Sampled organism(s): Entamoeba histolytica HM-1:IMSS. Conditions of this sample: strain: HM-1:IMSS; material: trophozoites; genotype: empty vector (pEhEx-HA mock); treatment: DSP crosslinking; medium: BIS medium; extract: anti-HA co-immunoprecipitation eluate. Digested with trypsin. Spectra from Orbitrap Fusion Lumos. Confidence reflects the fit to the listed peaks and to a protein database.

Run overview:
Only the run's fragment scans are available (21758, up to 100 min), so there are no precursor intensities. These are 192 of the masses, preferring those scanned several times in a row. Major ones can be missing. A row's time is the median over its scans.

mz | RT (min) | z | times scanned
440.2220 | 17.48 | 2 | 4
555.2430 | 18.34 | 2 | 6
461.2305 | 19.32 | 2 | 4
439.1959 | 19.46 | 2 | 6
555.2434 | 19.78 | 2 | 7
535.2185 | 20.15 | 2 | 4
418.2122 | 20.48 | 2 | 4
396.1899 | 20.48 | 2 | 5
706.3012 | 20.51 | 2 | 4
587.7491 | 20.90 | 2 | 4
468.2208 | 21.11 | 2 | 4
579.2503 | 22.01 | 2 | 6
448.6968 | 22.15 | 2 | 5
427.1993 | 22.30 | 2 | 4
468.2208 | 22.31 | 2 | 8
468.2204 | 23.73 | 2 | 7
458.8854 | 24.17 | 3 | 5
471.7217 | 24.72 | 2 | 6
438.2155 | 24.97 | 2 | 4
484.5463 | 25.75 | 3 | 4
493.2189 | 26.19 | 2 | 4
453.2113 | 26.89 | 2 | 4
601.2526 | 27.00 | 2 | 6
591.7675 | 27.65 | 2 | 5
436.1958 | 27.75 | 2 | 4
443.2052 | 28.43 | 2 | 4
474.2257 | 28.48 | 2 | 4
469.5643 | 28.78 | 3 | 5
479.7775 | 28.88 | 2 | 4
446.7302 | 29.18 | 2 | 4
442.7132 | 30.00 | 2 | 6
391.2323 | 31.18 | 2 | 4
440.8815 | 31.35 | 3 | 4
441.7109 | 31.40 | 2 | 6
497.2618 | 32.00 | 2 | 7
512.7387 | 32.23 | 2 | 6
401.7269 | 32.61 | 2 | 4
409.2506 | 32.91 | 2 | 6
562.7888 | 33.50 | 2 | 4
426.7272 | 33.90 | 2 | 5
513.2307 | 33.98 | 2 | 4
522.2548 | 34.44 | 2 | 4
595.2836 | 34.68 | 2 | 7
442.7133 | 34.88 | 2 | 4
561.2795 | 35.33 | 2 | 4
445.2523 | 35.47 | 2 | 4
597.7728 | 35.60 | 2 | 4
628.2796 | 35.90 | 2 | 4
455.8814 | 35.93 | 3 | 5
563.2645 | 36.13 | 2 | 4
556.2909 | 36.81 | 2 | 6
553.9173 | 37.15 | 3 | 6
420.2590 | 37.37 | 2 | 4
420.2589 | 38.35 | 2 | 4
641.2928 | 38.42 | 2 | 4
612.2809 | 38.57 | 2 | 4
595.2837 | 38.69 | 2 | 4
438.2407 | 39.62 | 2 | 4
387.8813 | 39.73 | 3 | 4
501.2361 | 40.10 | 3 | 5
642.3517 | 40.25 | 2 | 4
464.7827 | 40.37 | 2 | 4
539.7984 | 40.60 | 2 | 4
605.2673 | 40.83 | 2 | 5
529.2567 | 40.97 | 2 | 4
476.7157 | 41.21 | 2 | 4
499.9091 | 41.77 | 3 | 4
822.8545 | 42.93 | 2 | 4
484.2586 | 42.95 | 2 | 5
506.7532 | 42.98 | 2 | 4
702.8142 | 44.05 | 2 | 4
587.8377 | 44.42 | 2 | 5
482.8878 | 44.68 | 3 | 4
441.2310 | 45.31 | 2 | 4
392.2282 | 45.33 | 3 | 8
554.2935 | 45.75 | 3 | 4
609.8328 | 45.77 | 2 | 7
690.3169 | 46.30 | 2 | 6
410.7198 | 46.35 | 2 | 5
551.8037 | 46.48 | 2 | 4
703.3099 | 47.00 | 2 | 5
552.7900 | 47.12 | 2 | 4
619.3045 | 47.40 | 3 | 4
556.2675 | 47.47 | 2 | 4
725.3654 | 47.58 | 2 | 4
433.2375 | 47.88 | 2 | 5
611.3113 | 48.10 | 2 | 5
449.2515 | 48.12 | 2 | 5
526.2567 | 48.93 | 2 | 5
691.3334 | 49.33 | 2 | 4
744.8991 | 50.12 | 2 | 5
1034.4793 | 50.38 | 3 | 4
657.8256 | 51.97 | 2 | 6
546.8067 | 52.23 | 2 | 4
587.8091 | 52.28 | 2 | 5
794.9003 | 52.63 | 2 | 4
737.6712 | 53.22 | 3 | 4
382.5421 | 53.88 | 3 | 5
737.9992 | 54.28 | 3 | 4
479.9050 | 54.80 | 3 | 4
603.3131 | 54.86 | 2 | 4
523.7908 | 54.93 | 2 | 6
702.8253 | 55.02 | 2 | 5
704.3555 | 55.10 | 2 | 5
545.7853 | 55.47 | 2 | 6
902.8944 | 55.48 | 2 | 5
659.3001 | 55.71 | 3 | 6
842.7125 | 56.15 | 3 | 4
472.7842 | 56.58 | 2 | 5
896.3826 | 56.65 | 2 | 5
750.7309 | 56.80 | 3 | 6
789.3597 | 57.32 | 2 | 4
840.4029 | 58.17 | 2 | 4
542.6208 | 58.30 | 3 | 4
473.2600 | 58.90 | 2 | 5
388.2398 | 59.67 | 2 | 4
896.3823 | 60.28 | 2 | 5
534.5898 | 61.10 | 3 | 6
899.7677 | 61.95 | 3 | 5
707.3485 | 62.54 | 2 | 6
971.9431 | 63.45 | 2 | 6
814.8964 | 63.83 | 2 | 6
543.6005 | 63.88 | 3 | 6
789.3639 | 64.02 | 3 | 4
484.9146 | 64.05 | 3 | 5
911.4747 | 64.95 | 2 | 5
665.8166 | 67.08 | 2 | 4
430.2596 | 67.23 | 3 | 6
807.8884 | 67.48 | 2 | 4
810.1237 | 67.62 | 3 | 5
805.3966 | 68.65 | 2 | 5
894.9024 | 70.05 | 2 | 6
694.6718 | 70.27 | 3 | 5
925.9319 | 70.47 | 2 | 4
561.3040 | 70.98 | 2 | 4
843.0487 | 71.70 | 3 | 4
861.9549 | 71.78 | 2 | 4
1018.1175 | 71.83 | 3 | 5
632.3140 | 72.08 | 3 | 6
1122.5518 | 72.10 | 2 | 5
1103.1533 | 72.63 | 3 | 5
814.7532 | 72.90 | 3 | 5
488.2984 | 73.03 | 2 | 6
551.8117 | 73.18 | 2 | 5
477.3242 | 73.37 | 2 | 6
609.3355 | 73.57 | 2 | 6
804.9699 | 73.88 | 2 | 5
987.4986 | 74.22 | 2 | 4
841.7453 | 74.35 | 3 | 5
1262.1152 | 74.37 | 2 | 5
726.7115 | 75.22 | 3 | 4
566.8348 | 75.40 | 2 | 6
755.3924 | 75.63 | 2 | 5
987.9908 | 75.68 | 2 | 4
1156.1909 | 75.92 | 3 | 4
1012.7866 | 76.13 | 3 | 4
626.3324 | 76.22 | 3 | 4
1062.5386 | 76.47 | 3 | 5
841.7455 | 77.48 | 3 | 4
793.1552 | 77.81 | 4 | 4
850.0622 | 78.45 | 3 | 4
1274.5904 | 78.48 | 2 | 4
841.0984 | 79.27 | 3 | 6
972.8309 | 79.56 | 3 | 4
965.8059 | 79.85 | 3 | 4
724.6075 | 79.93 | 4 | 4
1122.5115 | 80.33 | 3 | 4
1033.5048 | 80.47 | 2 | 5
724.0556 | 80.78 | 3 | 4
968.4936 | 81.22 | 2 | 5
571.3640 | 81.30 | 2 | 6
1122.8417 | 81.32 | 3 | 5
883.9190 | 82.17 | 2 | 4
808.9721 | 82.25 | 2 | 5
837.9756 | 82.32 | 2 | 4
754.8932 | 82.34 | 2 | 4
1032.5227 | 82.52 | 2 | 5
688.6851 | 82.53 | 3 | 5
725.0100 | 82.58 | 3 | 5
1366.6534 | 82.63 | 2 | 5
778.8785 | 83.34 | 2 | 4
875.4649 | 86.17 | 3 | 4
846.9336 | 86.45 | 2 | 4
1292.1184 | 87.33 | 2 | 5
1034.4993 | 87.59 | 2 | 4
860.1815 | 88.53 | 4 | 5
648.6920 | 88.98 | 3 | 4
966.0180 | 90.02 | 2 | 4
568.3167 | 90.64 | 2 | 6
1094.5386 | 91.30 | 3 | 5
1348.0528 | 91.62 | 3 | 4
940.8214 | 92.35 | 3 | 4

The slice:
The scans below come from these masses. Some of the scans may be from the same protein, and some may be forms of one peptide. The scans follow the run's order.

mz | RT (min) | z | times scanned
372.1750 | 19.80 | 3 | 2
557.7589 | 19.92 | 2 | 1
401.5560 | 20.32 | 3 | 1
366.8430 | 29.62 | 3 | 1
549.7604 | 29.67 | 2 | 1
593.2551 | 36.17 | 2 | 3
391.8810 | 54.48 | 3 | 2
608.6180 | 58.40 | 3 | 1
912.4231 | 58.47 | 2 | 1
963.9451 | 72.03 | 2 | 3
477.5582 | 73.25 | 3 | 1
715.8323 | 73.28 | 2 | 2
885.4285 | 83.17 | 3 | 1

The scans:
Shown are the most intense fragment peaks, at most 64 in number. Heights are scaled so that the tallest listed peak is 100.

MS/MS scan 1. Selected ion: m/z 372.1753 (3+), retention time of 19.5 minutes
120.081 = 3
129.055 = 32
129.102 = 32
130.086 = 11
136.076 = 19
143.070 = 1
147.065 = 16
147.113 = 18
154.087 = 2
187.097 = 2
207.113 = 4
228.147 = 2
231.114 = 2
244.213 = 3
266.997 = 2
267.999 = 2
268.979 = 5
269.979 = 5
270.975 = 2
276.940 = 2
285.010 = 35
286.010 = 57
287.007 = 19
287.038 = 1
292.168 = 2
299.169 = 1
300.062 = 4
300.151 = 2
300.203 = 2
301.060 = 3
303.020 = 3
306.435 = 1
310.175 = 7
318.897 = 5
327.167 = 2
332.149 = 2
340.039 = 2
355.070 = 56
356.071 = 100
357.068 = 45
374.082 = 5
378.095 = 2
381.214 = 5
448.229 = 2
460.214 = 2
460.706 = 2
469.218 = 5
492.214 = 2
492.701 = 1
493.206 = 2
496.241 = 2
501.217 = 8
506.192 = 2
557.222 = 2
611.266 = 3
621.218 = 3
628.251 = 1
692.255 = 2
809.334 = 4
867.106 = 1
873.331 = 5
Peptide: IKDM[+15.9949]DDAYK (90%)
Fragment ions: 129.102 y1-18 | 130.086 y1-17 | 136.076 imm(Y) | 147.113 y1 | 292.168 y2-18 | 310.175 y2 | 381.214 y3 | 469.218 y8-64^2 | 492.214 y8-18^2 | 492.701 y8-17^2 | 496.241 y4 | 501.217 y8^2 | 611.266 y5 | 809.334 y7-64 | 873.331 y7

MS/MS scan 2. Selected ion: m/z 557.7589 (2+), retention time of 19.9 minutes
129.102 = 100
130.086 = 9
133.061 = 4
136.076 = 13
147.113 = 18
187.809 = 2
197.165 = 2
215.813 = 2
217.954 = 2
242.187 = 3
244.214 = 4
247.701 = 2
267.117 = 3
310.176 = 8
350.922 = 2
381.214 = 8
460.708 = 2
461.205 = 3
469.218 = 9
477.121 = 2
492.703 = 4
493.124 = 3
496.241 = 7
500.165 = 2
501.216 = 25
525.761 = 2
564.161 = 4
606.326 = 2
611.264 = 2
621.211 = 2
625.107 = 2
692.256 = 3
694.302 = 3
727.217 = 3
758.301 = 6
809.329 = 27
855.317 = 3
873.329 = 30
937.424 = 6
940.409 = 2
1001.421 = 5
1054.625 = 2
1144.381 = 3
The same neutral mass as scan 1, at another charge and at about the same time. Recurring here: scan 1's y1, y2, y3, y4, y5, y7 and y8^2.
Peptide: IKDM[+15.9949]DDAYK (99%)
Fragment ions: 129.102 y1-18 | 130.086 y1-17 | 136.076 imm(Y) | 147.113 y1 | 242.187 b2 | 310.176 y2 | 381.214 y3 | 469.218 y8-64^2 | 492.703 y8-17^2 | 493.124 DM[+15.9949]DD internal | 496.241 y4 | 501.216 y8^2 | 525.761 prec-64^2 | 611.264 y5 | 694.302 y6-64 | 758.301 y6 | 809.329 y7-64 | 855.317 y7-18 | 873.329 y7 | 937.424 y8-64 | 1001.421 y8

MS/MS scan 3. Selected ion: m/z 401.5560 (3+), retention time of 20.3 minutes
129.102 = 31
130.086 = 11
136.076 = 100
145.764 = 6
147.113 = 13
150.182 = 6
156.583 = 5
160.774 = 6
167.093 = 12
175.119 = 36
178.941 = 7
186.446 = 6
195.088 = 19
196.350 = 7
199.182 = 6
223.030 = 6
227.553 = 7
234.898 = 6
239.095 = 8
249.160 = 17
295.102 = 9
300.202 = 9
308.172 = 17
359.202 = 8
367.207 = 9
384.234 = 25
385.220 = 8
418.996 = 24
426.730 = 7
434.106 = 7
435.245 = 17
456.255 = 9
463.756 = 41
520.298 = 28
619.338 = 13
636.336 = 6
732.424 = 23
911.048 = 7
Peptide: YIGHIKENTK (99%)
Fragment ions: 129.102 y1-18 | 130.086 y1-17 | 136.076 imm(Y) | 147.113 y1 | 167.093 GH-28 internal | 195.088 GH internal | 249.160 a2 | 308.172 IGH internal | 426.730 y7-17^2 | 435.245 y7^2 | 463.756 y8^2 | 520.298 y9^2 | 619.338 y5 | 732.424 y6

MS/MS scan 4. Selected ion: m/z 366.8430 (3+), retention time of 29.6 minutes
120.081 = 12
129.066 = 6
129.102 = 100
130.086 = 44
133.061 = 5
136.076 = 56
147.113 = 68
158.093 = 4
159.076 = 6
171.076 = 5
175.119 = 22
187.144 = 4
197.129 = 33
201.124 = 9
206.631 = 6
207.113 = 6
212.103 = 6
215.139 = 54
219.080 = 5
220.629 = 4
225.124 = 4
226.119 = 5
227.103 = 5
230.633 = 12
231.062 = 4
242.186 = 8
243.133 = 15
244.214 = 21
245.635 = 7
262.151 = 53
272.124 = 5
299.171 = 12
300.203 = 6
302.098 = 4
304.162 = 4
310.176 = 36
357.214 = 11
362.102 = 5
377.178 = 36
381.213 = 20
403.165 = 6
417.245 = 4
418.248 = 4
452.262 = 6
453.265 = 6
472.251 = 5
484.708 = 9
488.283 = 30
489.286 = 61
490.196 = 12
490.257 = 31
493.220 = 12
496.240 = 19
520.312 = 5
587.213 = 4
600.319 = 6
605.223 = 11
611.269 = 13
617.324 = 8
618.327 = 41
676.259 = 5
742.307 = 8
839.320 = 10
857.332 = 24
Compared with scan 2, this peptide measures about 16.00 Da lighter. Shared peaks include that scan's b2, y1, y2, y3, y4 and y5. Shifted by that mass, divided by the ion's charge: that scan's y6 to 742.307, y7 to 857.332, y8^2 to 493.220.
Peptide: IKDMDDAYK (99%)
Fragment ions: 129.102 y1-18 | 130.086 y1-17 | 136.076 imm(Y) | 147.113 y1 | 242.186 b2 | 302.098 DDA internal | 310.176 y2 | 357.214 b3 | 362.102 DMD internal | 381.213 y3 | 484.708 y8-17^2 | 490.196 KDMD internal | 493.220 y8^2 | 496.240 y4 | 611.269 y5 | 742.307 y6 | 839.320 y7-18 | 857.332 y7

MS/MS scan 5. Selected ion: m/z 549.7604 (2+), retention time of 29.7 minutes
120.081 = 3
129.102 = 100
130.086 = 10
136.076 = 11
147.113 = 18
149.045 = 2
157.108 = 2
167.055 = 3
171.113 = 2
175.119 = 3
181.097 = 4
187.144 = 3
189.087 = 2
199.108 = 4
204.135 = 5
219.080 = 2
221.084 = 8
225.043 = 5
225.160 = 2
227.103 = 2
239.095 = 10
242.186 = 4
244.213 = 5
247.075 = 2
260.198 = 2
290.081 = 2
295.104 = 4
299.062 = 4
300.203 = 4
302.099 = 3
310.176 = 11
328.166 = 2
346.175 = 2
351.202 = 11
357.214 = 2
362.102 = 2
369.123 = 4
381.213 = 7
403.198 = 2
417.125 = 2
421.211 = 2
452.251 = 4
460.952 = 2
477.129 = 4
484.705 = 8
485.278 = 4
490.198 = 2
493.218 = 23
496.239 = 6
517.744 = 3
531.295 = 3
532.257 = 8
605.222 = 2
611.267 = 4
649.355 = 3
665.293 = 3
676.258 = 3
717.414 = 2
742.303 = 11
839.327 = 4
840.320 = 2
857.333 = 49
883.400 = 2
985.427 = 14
The same neutral mass as scan 4, at another charge and at about the same time. Recurring here: scan 4's y1, y2, y3, y4, y5, y6, y7 and y8^2.
Peptide: IKDMDDAYK (99%)
Fragment ions: 129.102 y1-18 | 130.086 y1-17 | 136.076 imm(Y) | 147.113 y1 | 219.080 DM-28 internal | 225.160 b2-17 | 242.186 b2 | 247.075 DM internal | 302.099 DDA internal | 310.176 y2 | 357.214 b3 | 362.102 DMD internal | 381.213 y3 | 477.129 DMDD internal | 484.705 y8-17^2 | 490.198 KDMD internal | 493.218 y8^2 | 496.239 y4 | 611.267 y5 | 742.303 y6 | 839.327 y7-18 | 857.333 y7 | 985.427 y8

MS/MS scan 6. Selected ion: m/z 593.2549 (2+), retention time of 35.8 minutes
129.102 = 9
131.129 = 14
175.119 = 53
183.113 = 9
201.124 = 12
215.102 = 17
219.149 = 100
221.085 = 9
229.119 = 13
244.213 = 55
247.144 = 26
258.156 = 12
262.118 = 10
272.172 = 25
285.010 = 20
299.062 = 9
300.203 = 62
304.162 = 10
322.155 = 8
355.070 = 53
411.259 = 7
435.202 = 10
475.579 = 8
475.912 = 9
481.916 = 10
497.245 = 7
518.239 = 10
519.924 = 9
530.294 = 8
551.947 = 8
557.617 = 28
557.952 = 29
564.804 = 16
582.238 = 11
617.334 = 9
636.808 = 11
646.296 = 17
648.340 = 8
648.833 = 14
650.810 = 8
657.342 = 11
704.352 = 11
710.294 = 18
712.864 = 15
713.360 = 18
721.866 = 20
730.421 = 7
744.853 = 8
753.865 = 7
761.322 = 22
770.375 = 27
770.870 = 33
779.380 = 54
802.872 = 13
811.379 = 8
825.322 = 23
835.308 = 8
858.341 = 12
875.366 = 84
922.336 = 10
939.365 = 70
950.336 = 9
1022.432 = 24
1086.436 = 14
Peptide: VFNDQM[+15.9949]MER (95%)
Fragment ions: 175.119 y1 | 219.149 a2 | 247.144 b2 | 304.162 y2 | 435.202 y3 | 518.239 y4-64 | 582.238 y4 | 646.296 y5-64 | 710.294 y5 | 761.322 y6-64 | 825.322 y6 | 875.366 y7-64 | 922.336 y7-17 | 939.365 y7 | 1022.432 y8-64 | 1086.436 y8

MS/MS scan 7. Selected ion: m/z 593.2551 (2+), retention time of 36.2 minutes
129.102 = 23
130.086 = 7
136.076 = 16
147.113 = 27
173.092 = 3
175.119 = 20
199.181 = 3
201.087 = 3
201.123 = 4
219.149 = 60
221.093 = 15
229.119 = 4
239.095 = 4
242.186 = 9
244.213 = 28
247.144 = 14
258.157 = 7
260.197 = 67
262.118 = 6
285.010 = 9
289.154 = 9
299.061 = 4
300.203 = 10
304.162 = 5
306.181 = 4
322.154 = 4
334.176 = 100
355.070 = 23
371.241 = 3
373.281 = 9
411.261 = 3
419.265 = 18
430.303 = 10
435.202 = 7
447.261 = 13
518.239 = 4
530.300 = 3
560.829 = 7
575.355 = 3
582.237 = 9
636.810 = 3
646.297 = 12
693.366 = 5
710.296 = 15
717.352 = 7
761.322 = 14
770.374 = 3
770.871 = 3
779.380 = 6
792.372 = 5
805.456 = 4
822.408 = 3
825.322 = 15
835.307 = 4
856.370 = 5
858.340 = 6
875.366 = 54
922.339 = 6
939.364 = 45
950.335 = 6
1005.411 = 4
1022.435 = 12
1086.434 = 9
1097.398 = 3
Same precursor as scan 6 and at about the same time. Recurring here: scan 6's y1, y2, y3, y4, y5, y6, y7 and y8.
Peptide: VFNDQM[+15.9949]MER (95%)
Fragment ions: 175.119 y1 | 219.149 a2 | 247.144 b2 | 304.162 y2 | 435.202 y3 | 518.239 y4-64 | 582.237 y4 | 646.297 y5-64 | 710.296 y5 | 761.322 y6-64 | 825.322 y6 | 875.366 y7-64 | 922.339 y7-17 | 939.364 y7 | 1022.435 y8-64 | 1086.434 y8

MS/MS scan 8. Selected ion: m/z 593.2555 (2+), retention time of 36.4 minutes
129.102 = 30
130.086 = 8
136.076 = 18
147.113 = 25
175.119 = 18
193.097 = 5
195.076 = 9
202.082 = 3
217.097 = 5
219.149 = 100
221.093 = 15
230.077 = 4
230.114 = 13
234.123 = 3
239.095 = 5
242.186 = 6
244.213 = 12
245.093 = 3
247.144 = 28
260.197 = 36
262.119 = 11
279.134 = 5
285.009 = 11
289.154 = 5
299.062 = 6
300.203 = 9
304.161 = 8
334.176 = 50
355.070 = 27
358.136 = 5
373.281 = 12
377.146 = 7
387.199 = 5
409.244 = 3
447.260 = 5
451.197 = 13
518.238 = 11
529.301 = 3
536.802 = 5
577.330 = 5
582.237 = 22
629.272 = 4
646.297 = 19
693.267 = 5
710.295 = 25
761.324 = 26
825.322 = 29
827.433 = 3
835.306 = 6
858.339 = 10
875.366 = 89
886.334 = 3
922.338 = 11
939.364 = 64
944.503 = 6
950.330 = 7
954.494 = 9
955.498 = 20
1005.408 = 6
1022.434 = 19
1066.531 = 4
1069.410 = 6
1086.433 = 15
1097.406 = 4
Same precursor as scan 7 and at about the same time. A modification may sit on another residue here, which would move the fragments between the two sites. Shared peaks include that scan's b2, y1, y2, y4, y5, y6, y7 and y8.
Peptide: VFNDQMM[+15.9949]ER (95%)
Fragment ions: 175.119 y1 | 219.149 a2 | 247.144 b2 | 304.161 y2 | 358.136 NDQ internal | 377.146 FND internal | 387.199 y3-64 | 451.197 y3 | 518.238 y4-64 | 582.237 y4 | 646.297 y5-64 | 693.267 y5-17 | 710.295 y5 | 761.324 y6-64 | 825.322 y6 | 875.366 y7-64 | 922.338 y7-17 | 939.364 y7 | 1022.434 y8-64 | 1069.410 y8-17 | 1086.433 y8

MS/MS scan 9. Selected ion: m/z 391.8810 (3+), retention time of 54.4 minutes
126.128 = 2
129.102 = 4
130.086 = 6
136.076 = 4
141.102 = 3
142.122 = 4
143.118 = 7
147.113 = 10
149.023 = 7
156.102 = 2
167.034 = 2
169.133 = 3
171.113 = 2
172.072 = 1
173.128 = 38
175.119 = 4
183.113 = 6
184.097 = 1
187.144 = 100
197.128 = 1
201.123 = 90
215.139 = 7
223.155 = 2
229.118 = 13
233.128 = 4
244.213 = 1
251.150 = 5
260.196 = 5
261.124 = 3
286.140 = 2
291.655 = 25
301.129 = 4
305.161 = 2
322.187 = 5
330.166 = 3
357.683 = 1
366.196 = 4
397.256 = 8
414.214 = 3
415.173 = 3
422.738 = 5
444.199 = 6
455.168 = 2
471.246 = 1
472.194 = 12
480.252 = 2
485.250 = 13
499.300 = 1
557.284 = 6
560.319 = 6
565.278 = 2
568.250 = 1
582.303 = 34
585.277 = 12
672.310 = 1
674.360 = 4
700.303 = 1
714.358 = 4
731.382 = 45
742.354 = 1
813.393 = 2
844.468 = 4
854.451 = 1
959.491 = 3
Peptide: TLDLGNYHLK (99%)
Fragment ions: 129.102 y1-18 | 130.086 y1-17 | 136.076 imm(Y) | 147.113 y1 | 187.144 a2 | 197.128 b2-18 | 215.139 b2 | 260.196 y2 | 286.140 DLG internal | 330.166 b3 | 357.683 y6-17^2 | 366.196 y6^2 | 397.256 y3 | 414.214 YHL internal | 415.173 NYH internal | 422.738 y7^2 | 471.246 y8-18^2 | 472.194 GNYH internal | 480.252 y8^2 | 560.319 y4 | 674.360 y5 | 714.358 y6-17 | 731.382 y6 | 844.468 y7 | 959.491 y8

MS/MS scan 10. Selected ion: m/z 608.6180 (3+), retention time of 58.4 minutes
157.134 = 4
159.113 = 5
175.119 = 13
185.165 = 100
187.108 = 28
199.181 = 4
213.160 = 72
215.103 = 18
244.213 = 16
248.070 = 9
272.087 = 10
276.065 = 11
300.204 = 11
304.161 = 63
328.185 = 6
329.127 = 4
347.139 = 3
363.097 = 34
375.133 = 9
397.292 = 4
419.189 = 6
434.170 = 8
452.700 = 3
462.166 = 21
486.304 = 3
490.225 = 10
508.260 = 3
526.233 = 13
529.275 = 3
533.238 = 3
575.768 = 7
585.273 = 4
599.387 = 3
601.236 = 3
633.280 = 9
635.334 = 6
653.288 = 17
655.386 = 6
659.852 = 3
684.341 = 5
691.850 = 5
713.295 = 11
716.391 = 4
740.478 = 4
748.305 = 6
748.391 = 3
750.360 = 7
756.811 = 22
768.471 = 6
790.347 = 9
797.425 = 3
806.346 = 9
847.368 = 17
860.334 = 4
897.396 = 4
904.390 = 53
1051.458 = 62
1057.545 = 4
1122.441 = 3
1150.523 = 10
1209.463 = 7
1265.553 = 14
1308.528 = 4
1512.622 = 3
Peptide: VLVSC[+57.0215]DVFGGHYADER (99%)
Fragment ions: 159.113 VS-28 internal | 175.119 y1 | 185.165 a2 | 187.108 VS internal | 213.160 b2 | 215.103 DV internal | 248.070 SC[+57.0215] internal | 276.065 C[+57.0215]D internal | 304.161 y2 | 329.127 VSC[+57.0215]-18 internal | 347.139 VSC[+57.0215] internal | 363.097 SC[+57.0215]D internal | 375.133 C[+57.0215]DV internal | 419.189 y3 | 452.700 y8^2 | 462.166 VSC[+57.0215]D internal | 490.225 y4 | 526.233 y9^2 | 575.768 y10^2 | 633.280 y11^2 | 653.288 y5 | 713.295 y12^2 | 748.305 y13-17^2 | 756.811 y13^2 | 790.347 y6 | 806.346 y14^2 | 847.368 y7 | 904.390 y8 | 1051.458 y9 | 1150.523 y10 | 1265.553 y11 | 1512.622 y13

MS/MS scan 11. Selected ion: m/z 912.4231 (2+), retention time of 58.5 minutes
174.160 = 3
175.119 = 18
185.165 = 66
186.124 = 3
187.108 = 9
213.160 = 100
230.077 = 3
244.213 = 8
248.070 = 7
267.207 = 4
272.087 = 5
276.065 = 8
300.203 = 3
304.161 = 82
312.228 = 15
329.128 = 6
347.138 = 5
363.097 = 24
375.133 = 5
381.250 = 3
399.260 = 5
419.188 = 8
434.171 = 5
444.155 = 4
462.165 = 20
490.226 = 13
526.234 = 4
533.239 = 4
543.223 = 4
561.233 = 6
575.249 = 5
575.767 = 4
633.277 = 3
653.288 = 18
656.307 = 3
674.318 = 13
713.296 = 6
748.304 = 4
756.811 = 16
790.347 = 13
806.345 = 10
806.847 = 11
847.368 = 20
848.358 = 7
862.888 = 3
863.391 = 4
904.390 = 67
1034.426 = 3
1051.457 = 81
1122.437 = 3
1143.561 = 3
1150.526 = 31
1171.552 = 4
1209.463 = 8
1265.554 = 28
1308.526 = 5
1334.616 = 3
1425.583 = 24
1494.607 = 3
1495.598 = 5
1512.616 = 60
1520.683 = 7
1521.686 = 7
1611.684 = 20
The same neutral mass as scan 10, at another charge and at about the same time. The peaks in common include scan 10's y10, y10^2, y11, y11^2, y12^2, y13, y13^2 and y14^2.
Peptide: VLVSC[+57.0215]DVFGGHYADER (99%)
Fragment ions: 175.119 y1 | 185.165 a2 | 187.108 VS internal | 213.160 b2 | 248.070 SC[+57.0215] internal | 276.065 C[+57.0215]D internal | 304.161 y2 | 312.228 b3 | 329.128 VSC[+57.0215]-18 internal | 347.138 VSC[+57.0215] internal | 363.097 SC[+57.0215]D internal | 375.133 C[+57.0215]DV internal | 381.250 b4-18 | 399.260 b4 | 419.188 y3 | 462.165 VSC[+57.0215]D internal | 490.226 y4 | 526.234 y9^2 | 575.767 y10^2 | 633.277 y11^2 | 653.288 y5 | 656.307 b6-18 | 674.318 b6 | 713.296 y12^2 | 748.304 y13-17^2 | 756.811 y13^2 | 790.347 y6 | 806.345 y14^2 | 806.847 y14^2 13C | 847.368 y7 | 862.888 y15^2 | 863.391 y15^2 13C | 904.390 y8 | 1034.426 y9-17 | 1051.457 y9 | 1143.561 a11 | 1150.526 y10 | 1171.552 b11 | 1265.554 y11 | 1334.616 b12 | 1425.583 y12 | 1494.607 y13-18 | 1495.598 y13-17 | 1512.616 y13 | 1520.683 b14 | 1521.686 b14 13C | 1611.684 y14

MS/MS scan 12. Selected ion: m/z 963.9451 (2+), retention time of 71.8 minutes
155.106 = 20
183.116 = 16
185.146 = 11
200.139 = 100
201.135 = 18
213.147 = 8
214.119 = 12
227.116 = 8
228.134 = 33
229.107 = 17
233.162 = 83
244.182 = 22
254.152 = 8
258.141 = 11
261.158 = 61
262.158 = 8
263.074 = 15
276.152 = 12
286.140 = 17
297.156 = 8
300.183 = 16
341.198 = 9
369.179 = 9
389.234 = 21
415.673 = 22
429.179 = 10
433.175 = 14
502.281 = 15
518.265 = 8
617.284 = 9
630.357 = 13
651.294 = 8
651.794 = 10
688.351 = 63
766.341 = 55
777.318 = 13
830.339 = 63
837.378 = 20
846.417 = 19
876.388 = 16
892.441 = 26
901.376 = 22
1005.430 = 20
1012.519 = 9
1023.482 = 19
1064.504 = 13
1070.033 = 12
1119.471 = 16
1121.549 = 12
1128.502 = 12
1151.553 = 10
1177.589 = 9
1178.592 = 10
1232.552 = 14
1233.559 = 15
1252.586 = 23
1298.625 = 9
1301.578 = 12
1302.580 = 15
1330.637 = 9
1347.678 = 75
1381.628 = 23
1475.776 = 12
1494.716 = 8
Peptide: GLDM[+15.9949]IETQMGFPSDELK (98%)
Fragment ions: 258.141 a3 | 286.140 b3 | 369.179 b4-64 | 433.175 b4 | 688.351 y6 | 892.441 y8 | 1023.482 y9 | 1252.586 y11 | 1381.628 y12 | 1494.716 y13

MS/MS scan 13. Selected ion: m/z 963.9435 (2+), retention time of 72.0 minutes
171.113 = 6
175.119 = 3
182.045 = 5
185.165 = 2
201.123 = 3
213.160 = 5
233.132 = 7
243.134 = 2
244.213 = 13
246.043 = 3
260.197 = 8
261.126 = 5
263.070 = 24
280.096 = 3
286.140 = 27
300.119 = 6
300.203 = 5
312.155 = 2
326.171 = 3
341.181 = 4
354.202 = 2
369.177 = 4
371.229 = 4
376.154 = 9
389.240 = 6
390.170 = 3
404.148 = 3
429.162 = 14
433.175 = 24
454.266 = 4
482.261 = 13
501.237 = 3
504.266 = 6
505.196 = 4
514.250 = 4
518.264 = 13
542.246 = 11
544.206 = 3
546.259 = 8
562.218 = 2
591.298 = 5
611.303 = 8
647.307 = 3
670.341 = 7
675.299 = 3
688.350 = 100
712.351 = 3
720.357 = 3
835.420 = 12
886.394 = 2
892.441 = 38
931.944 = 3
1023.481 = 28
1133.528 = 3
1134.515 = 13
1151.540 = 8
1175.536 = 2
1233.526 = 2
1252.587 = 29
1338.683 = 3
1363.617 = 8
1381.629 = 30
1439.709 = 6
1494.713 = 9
Same precursor as scan 12 and at about the same time. Shared peaks include that scan's b3, b4, y6, y8, y9, y11, y12 and y13.
Peptide: GLDM[+15.9949]IETQMGFPSDELK (99%)
Fragment ions: 171.113 b2 | 233.132 M[+15.9949]I-28 internal | 243.134 IE internal | 260.197 y2 | 261.126 M[+15.9949]I internal | 263.070 DM[+15.9949] internal | 286.140 b3 | 300.119 PSD internal | 369.177 b4-64 | 371.229 y3-18 | 376.154 LDM[+15.9949] internal | 389.240 y3 | 390.170 M[+15.9949]IE internal | 429.162 PSDE internal | 433.175 b4 | 482.261 b5-64 | 504.266 y4 | 505.196 DM[+15.9949]IE internal | 518.264 a5 | 542.246 PSDEL internal | 546.259 b5 | 591.298 y5 | 611.303 b6-64 | 647.307 a6 | 670.341 y6-18 | 675.299 b6 | 688.350 y6 | 712.351 b7-64 | 835.420 y7 | 886.394 b8-18 | 892.441 y8 | 931.944 prec-64^2 | 1023.481 y9 | 1133.528 y10-18 | 1134.515 y10-17 | 1151.540 y10 | 1175.536 b11-64 | 1252.587 y11 | 1363.617 y12-18 | 1381.629 y12 | 1494.713 y13

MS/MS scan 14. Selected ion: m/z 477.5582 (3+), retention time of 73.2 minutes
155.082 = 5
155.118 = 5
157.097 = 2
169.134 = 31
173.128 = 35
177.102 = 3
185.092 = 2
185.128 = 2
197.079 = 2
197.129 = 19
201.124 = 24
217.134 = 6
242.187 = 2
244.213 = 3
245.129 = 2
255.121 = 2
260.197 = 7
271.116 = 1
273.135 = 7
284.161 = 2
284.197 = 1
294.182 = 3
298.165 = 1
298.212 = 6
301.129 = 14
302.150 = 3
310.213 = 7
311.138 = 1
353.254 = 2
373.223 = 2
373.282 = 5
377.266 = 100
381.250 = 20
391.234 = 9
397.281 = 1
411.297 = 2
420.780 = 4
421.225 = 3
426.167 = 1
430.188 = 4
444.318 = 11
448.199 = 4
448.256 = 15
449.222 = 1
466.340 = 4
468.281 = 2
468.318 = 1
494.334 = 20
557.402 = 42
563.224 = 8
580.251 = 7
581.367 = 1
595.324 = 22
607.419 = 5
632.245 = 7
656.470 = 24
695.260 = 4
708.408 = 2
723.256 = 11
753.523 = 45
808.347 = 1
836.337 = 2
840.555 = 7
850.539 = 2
Peptide: HYFDC[+57.0215]IFGPFK (99%)
Fragment ions: 273.135 a2 | 294.182 y2 | 298.165 y5^2 | 301.129 b2 | 373.223 y3-18 | 391.234 y3 | 430.188 b3-18 | 448.199 b3 | 448.256 y4 | 563.224 b4 | 595.324 y5 | 695.260 a5 | 708.408 y6 | 723.256 b5 | 808.347 a6 | 836.337 b6
Likely co-fragmented peptide: LSPVLAILK [z=2] - 201.124 b2 | 260.197 y2 | 373.282 y3 | 444.318 y4 | 557.402 y5 | 581.367 b6 | 656.470 y6 | 753.523 y7 | 840.555 y8

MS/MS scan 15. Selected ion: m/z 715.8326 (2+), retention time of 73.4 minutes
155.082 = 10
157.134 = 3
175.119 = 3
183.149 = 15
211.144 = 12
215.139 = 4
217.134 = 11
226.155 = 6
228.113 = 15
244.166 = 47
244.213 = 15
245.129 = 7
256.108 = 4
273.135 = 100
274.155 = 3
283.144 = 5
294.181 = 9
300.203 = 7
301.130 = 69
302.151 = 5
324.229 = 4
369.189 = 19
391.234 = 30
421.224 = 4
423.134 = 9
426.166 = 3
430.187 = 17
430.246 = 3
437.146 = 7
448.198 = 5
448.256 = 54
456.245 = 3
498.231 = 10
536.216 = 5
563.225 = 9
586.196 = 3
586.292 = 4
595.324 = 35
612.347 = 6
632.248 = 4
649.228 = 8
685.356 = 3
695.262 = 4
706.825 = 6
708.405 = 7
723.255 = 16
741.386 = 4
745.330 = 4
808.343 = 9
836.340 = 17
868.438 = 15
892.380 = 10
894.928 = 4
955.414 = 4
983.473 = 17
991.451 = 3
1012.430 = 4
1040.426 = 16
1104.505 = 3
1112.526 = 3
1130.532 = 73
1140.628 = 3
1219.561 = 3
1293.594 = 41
Same neutral mass as scan 14, at another charge and at about the same time. Recurring here: scan 14's b4, b5, b6, y2, y3, y4, y5 and y6.
Peptide: HYFDC[+57.0215]IFGPFK (99%)
Fragment ions: 155.082 GP internal | 217.134 PF-28 internal | 245.129 PF internal | 273.135 a2 | 294.181 y2 | 301.130 b2 | 302.151 FGP internal | 391.234 y3 | 423.134 FDC[+57.0215] internal | 426.166 YFD internal | 430.187 b3-18 | 430.246 y4-18 | 448.198 b3 | 448.256 y4 | 536.216 FDC[+57.0215]I internal | 563.225 b4 | 586.196 YFDC[+57.0215] internal | 595.324 y5 | 695.262 a5 | 706.825 prec-18^2 | 708.405 y6 | 723.255 b5 | 808.343 a6 | 836.340 b6 | 868.438 y7 | 983.473 y8 | 1012.430 a8 | 1040.426 b8 | 1112.526 y9-18 | 1130.532 y9 | 1293.594 y10

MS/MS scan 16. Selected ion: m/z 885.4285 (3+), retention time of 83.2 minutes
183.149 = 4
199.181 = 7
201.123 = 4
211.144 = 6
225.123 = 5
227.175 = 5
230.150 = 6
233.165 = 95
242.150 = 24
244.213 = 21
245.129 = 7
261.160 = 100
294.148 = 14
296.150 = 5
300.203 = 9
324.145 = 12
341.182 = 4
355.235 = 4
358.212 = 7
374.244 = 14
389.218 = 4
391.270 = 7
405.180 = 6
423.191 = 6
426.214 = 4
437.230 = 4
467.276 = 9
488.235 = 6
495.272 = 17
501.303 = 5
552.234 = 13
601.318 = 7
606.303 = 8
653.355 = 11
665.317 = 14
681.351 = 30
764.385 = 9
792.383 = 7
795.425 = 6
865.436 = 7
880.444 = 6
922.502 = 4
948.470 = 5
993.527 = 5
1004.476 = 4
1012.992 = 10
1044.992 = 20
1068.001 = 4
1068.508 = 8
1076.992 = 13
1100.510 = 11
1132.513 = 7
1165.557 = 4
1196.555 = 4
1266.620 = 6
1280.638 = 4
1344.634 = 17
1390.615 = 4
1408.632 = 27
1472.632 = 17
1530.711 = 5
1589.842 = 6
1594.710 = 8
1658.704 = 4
Peptide: FLIQPFLHWPDTMM[+31.9898]TVIEEM[+15.9949]K (45%) or FLIQPFLHWPDTM[+31.9898]MTVIEEM[+15.9949]K (45%)
Positional isomers that this scan does not fully resolve.
Fragment ions, assuming the first: 199.181 LI-28 internal | 201.123 TV internal | 227.175 LI internal | 230.150 y2-64 | 233.165 a2 | 242.150 IQ internal | 245.129 PF internal | 261.160 b2 | 294.148 y2 | 296.150 HW-28 internal | 324.145 HW internal | 355.235 LIQ internal | 358.212 PFL internal | 374.244 b3 | 405.180 y3-18 | 423.191 y3 | 437.230 LHW internal | 488.235 y4-64 | 495.272 PFLH internal | 552.234 y4 | 601.318 y5-64 | 665.317 y5 | 681.351 PFLHW internal | 764.385 y6 | 865.436 y7 | 1044.992 y17-64^2 | 1076.992 y17^2 | 1132.513 y18-17^2 | 1196.555 y10-64 | 1408.632 y12-64 | 1472.632 y12 | 1594.710 y13-64 | 1658.704 y13

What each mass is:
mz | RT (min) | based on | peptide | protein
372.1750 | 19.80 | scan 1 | IKDM[+15.9949]DDAYK | Type A flavoprotein, putative (B1N2F9)
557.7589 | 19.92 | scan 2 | IKDM[+15.9949]DDAYK | Type A flavoprotein, putative (B1N2F9)
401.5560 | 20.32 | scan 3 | YIGHIKENTK | Type A flavoprotein, putative (B1N2F9)
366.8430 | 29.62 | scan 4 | IKDMDDAYK | Type A flavoprotein, putative (B1N2F9)
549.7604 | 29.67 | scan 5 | IKDMDDAYK | Type A flavoprotein, putative (B1N2F9)
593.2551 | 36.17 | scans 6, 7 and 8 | VFNDQMM[+15.9949]ER | Type A flavoprotein, putative (B1N2F9)
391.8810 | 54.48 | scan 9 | TLDLGNYHLK | Type A flavoprotein, putative (B1N2F9)
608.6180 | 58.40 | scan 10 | VLVSC[+57.0215]DVFGGHYADER | Type A flavoprotein, putative (B1N2F9)
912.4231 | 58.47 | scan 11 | VLVSC[+57.0215]DVFGGHYADER | Type A flavoprotein, putative (B1N2F9)
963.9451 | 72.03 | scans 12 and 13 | GLDM[+15.9949]IETQMGFPSDELK | Type A flavoprotein, putative (B1N2F9)
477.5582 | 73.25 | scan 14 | HYFDC[+57.0215]IFGPFK | Type A flavoprotein, putative (B1N2F9)
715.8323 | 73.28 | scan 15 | HYFDC[+57.0215]IFGPFK | Type A flavoprotein, putative (B1N2F9)
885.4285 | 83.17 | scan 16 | FLIQPFLHWPDTMM[+31.9898]TVIEEM[+15.9949]K (site uncertain) | Type A flavoprotein, putative (B1N2F9)

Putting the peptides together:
- Scans 1, 2, 3, 4, 5, 6, 7, 8, 9, 10, 11, 12, 13, 14, 15 and 16: 8 peptides of Type A flavoprotein, putative (EHI_096710, B1N2F9). These scans cover residues 114-123, 132-207 and 213-229 of its 406 residues.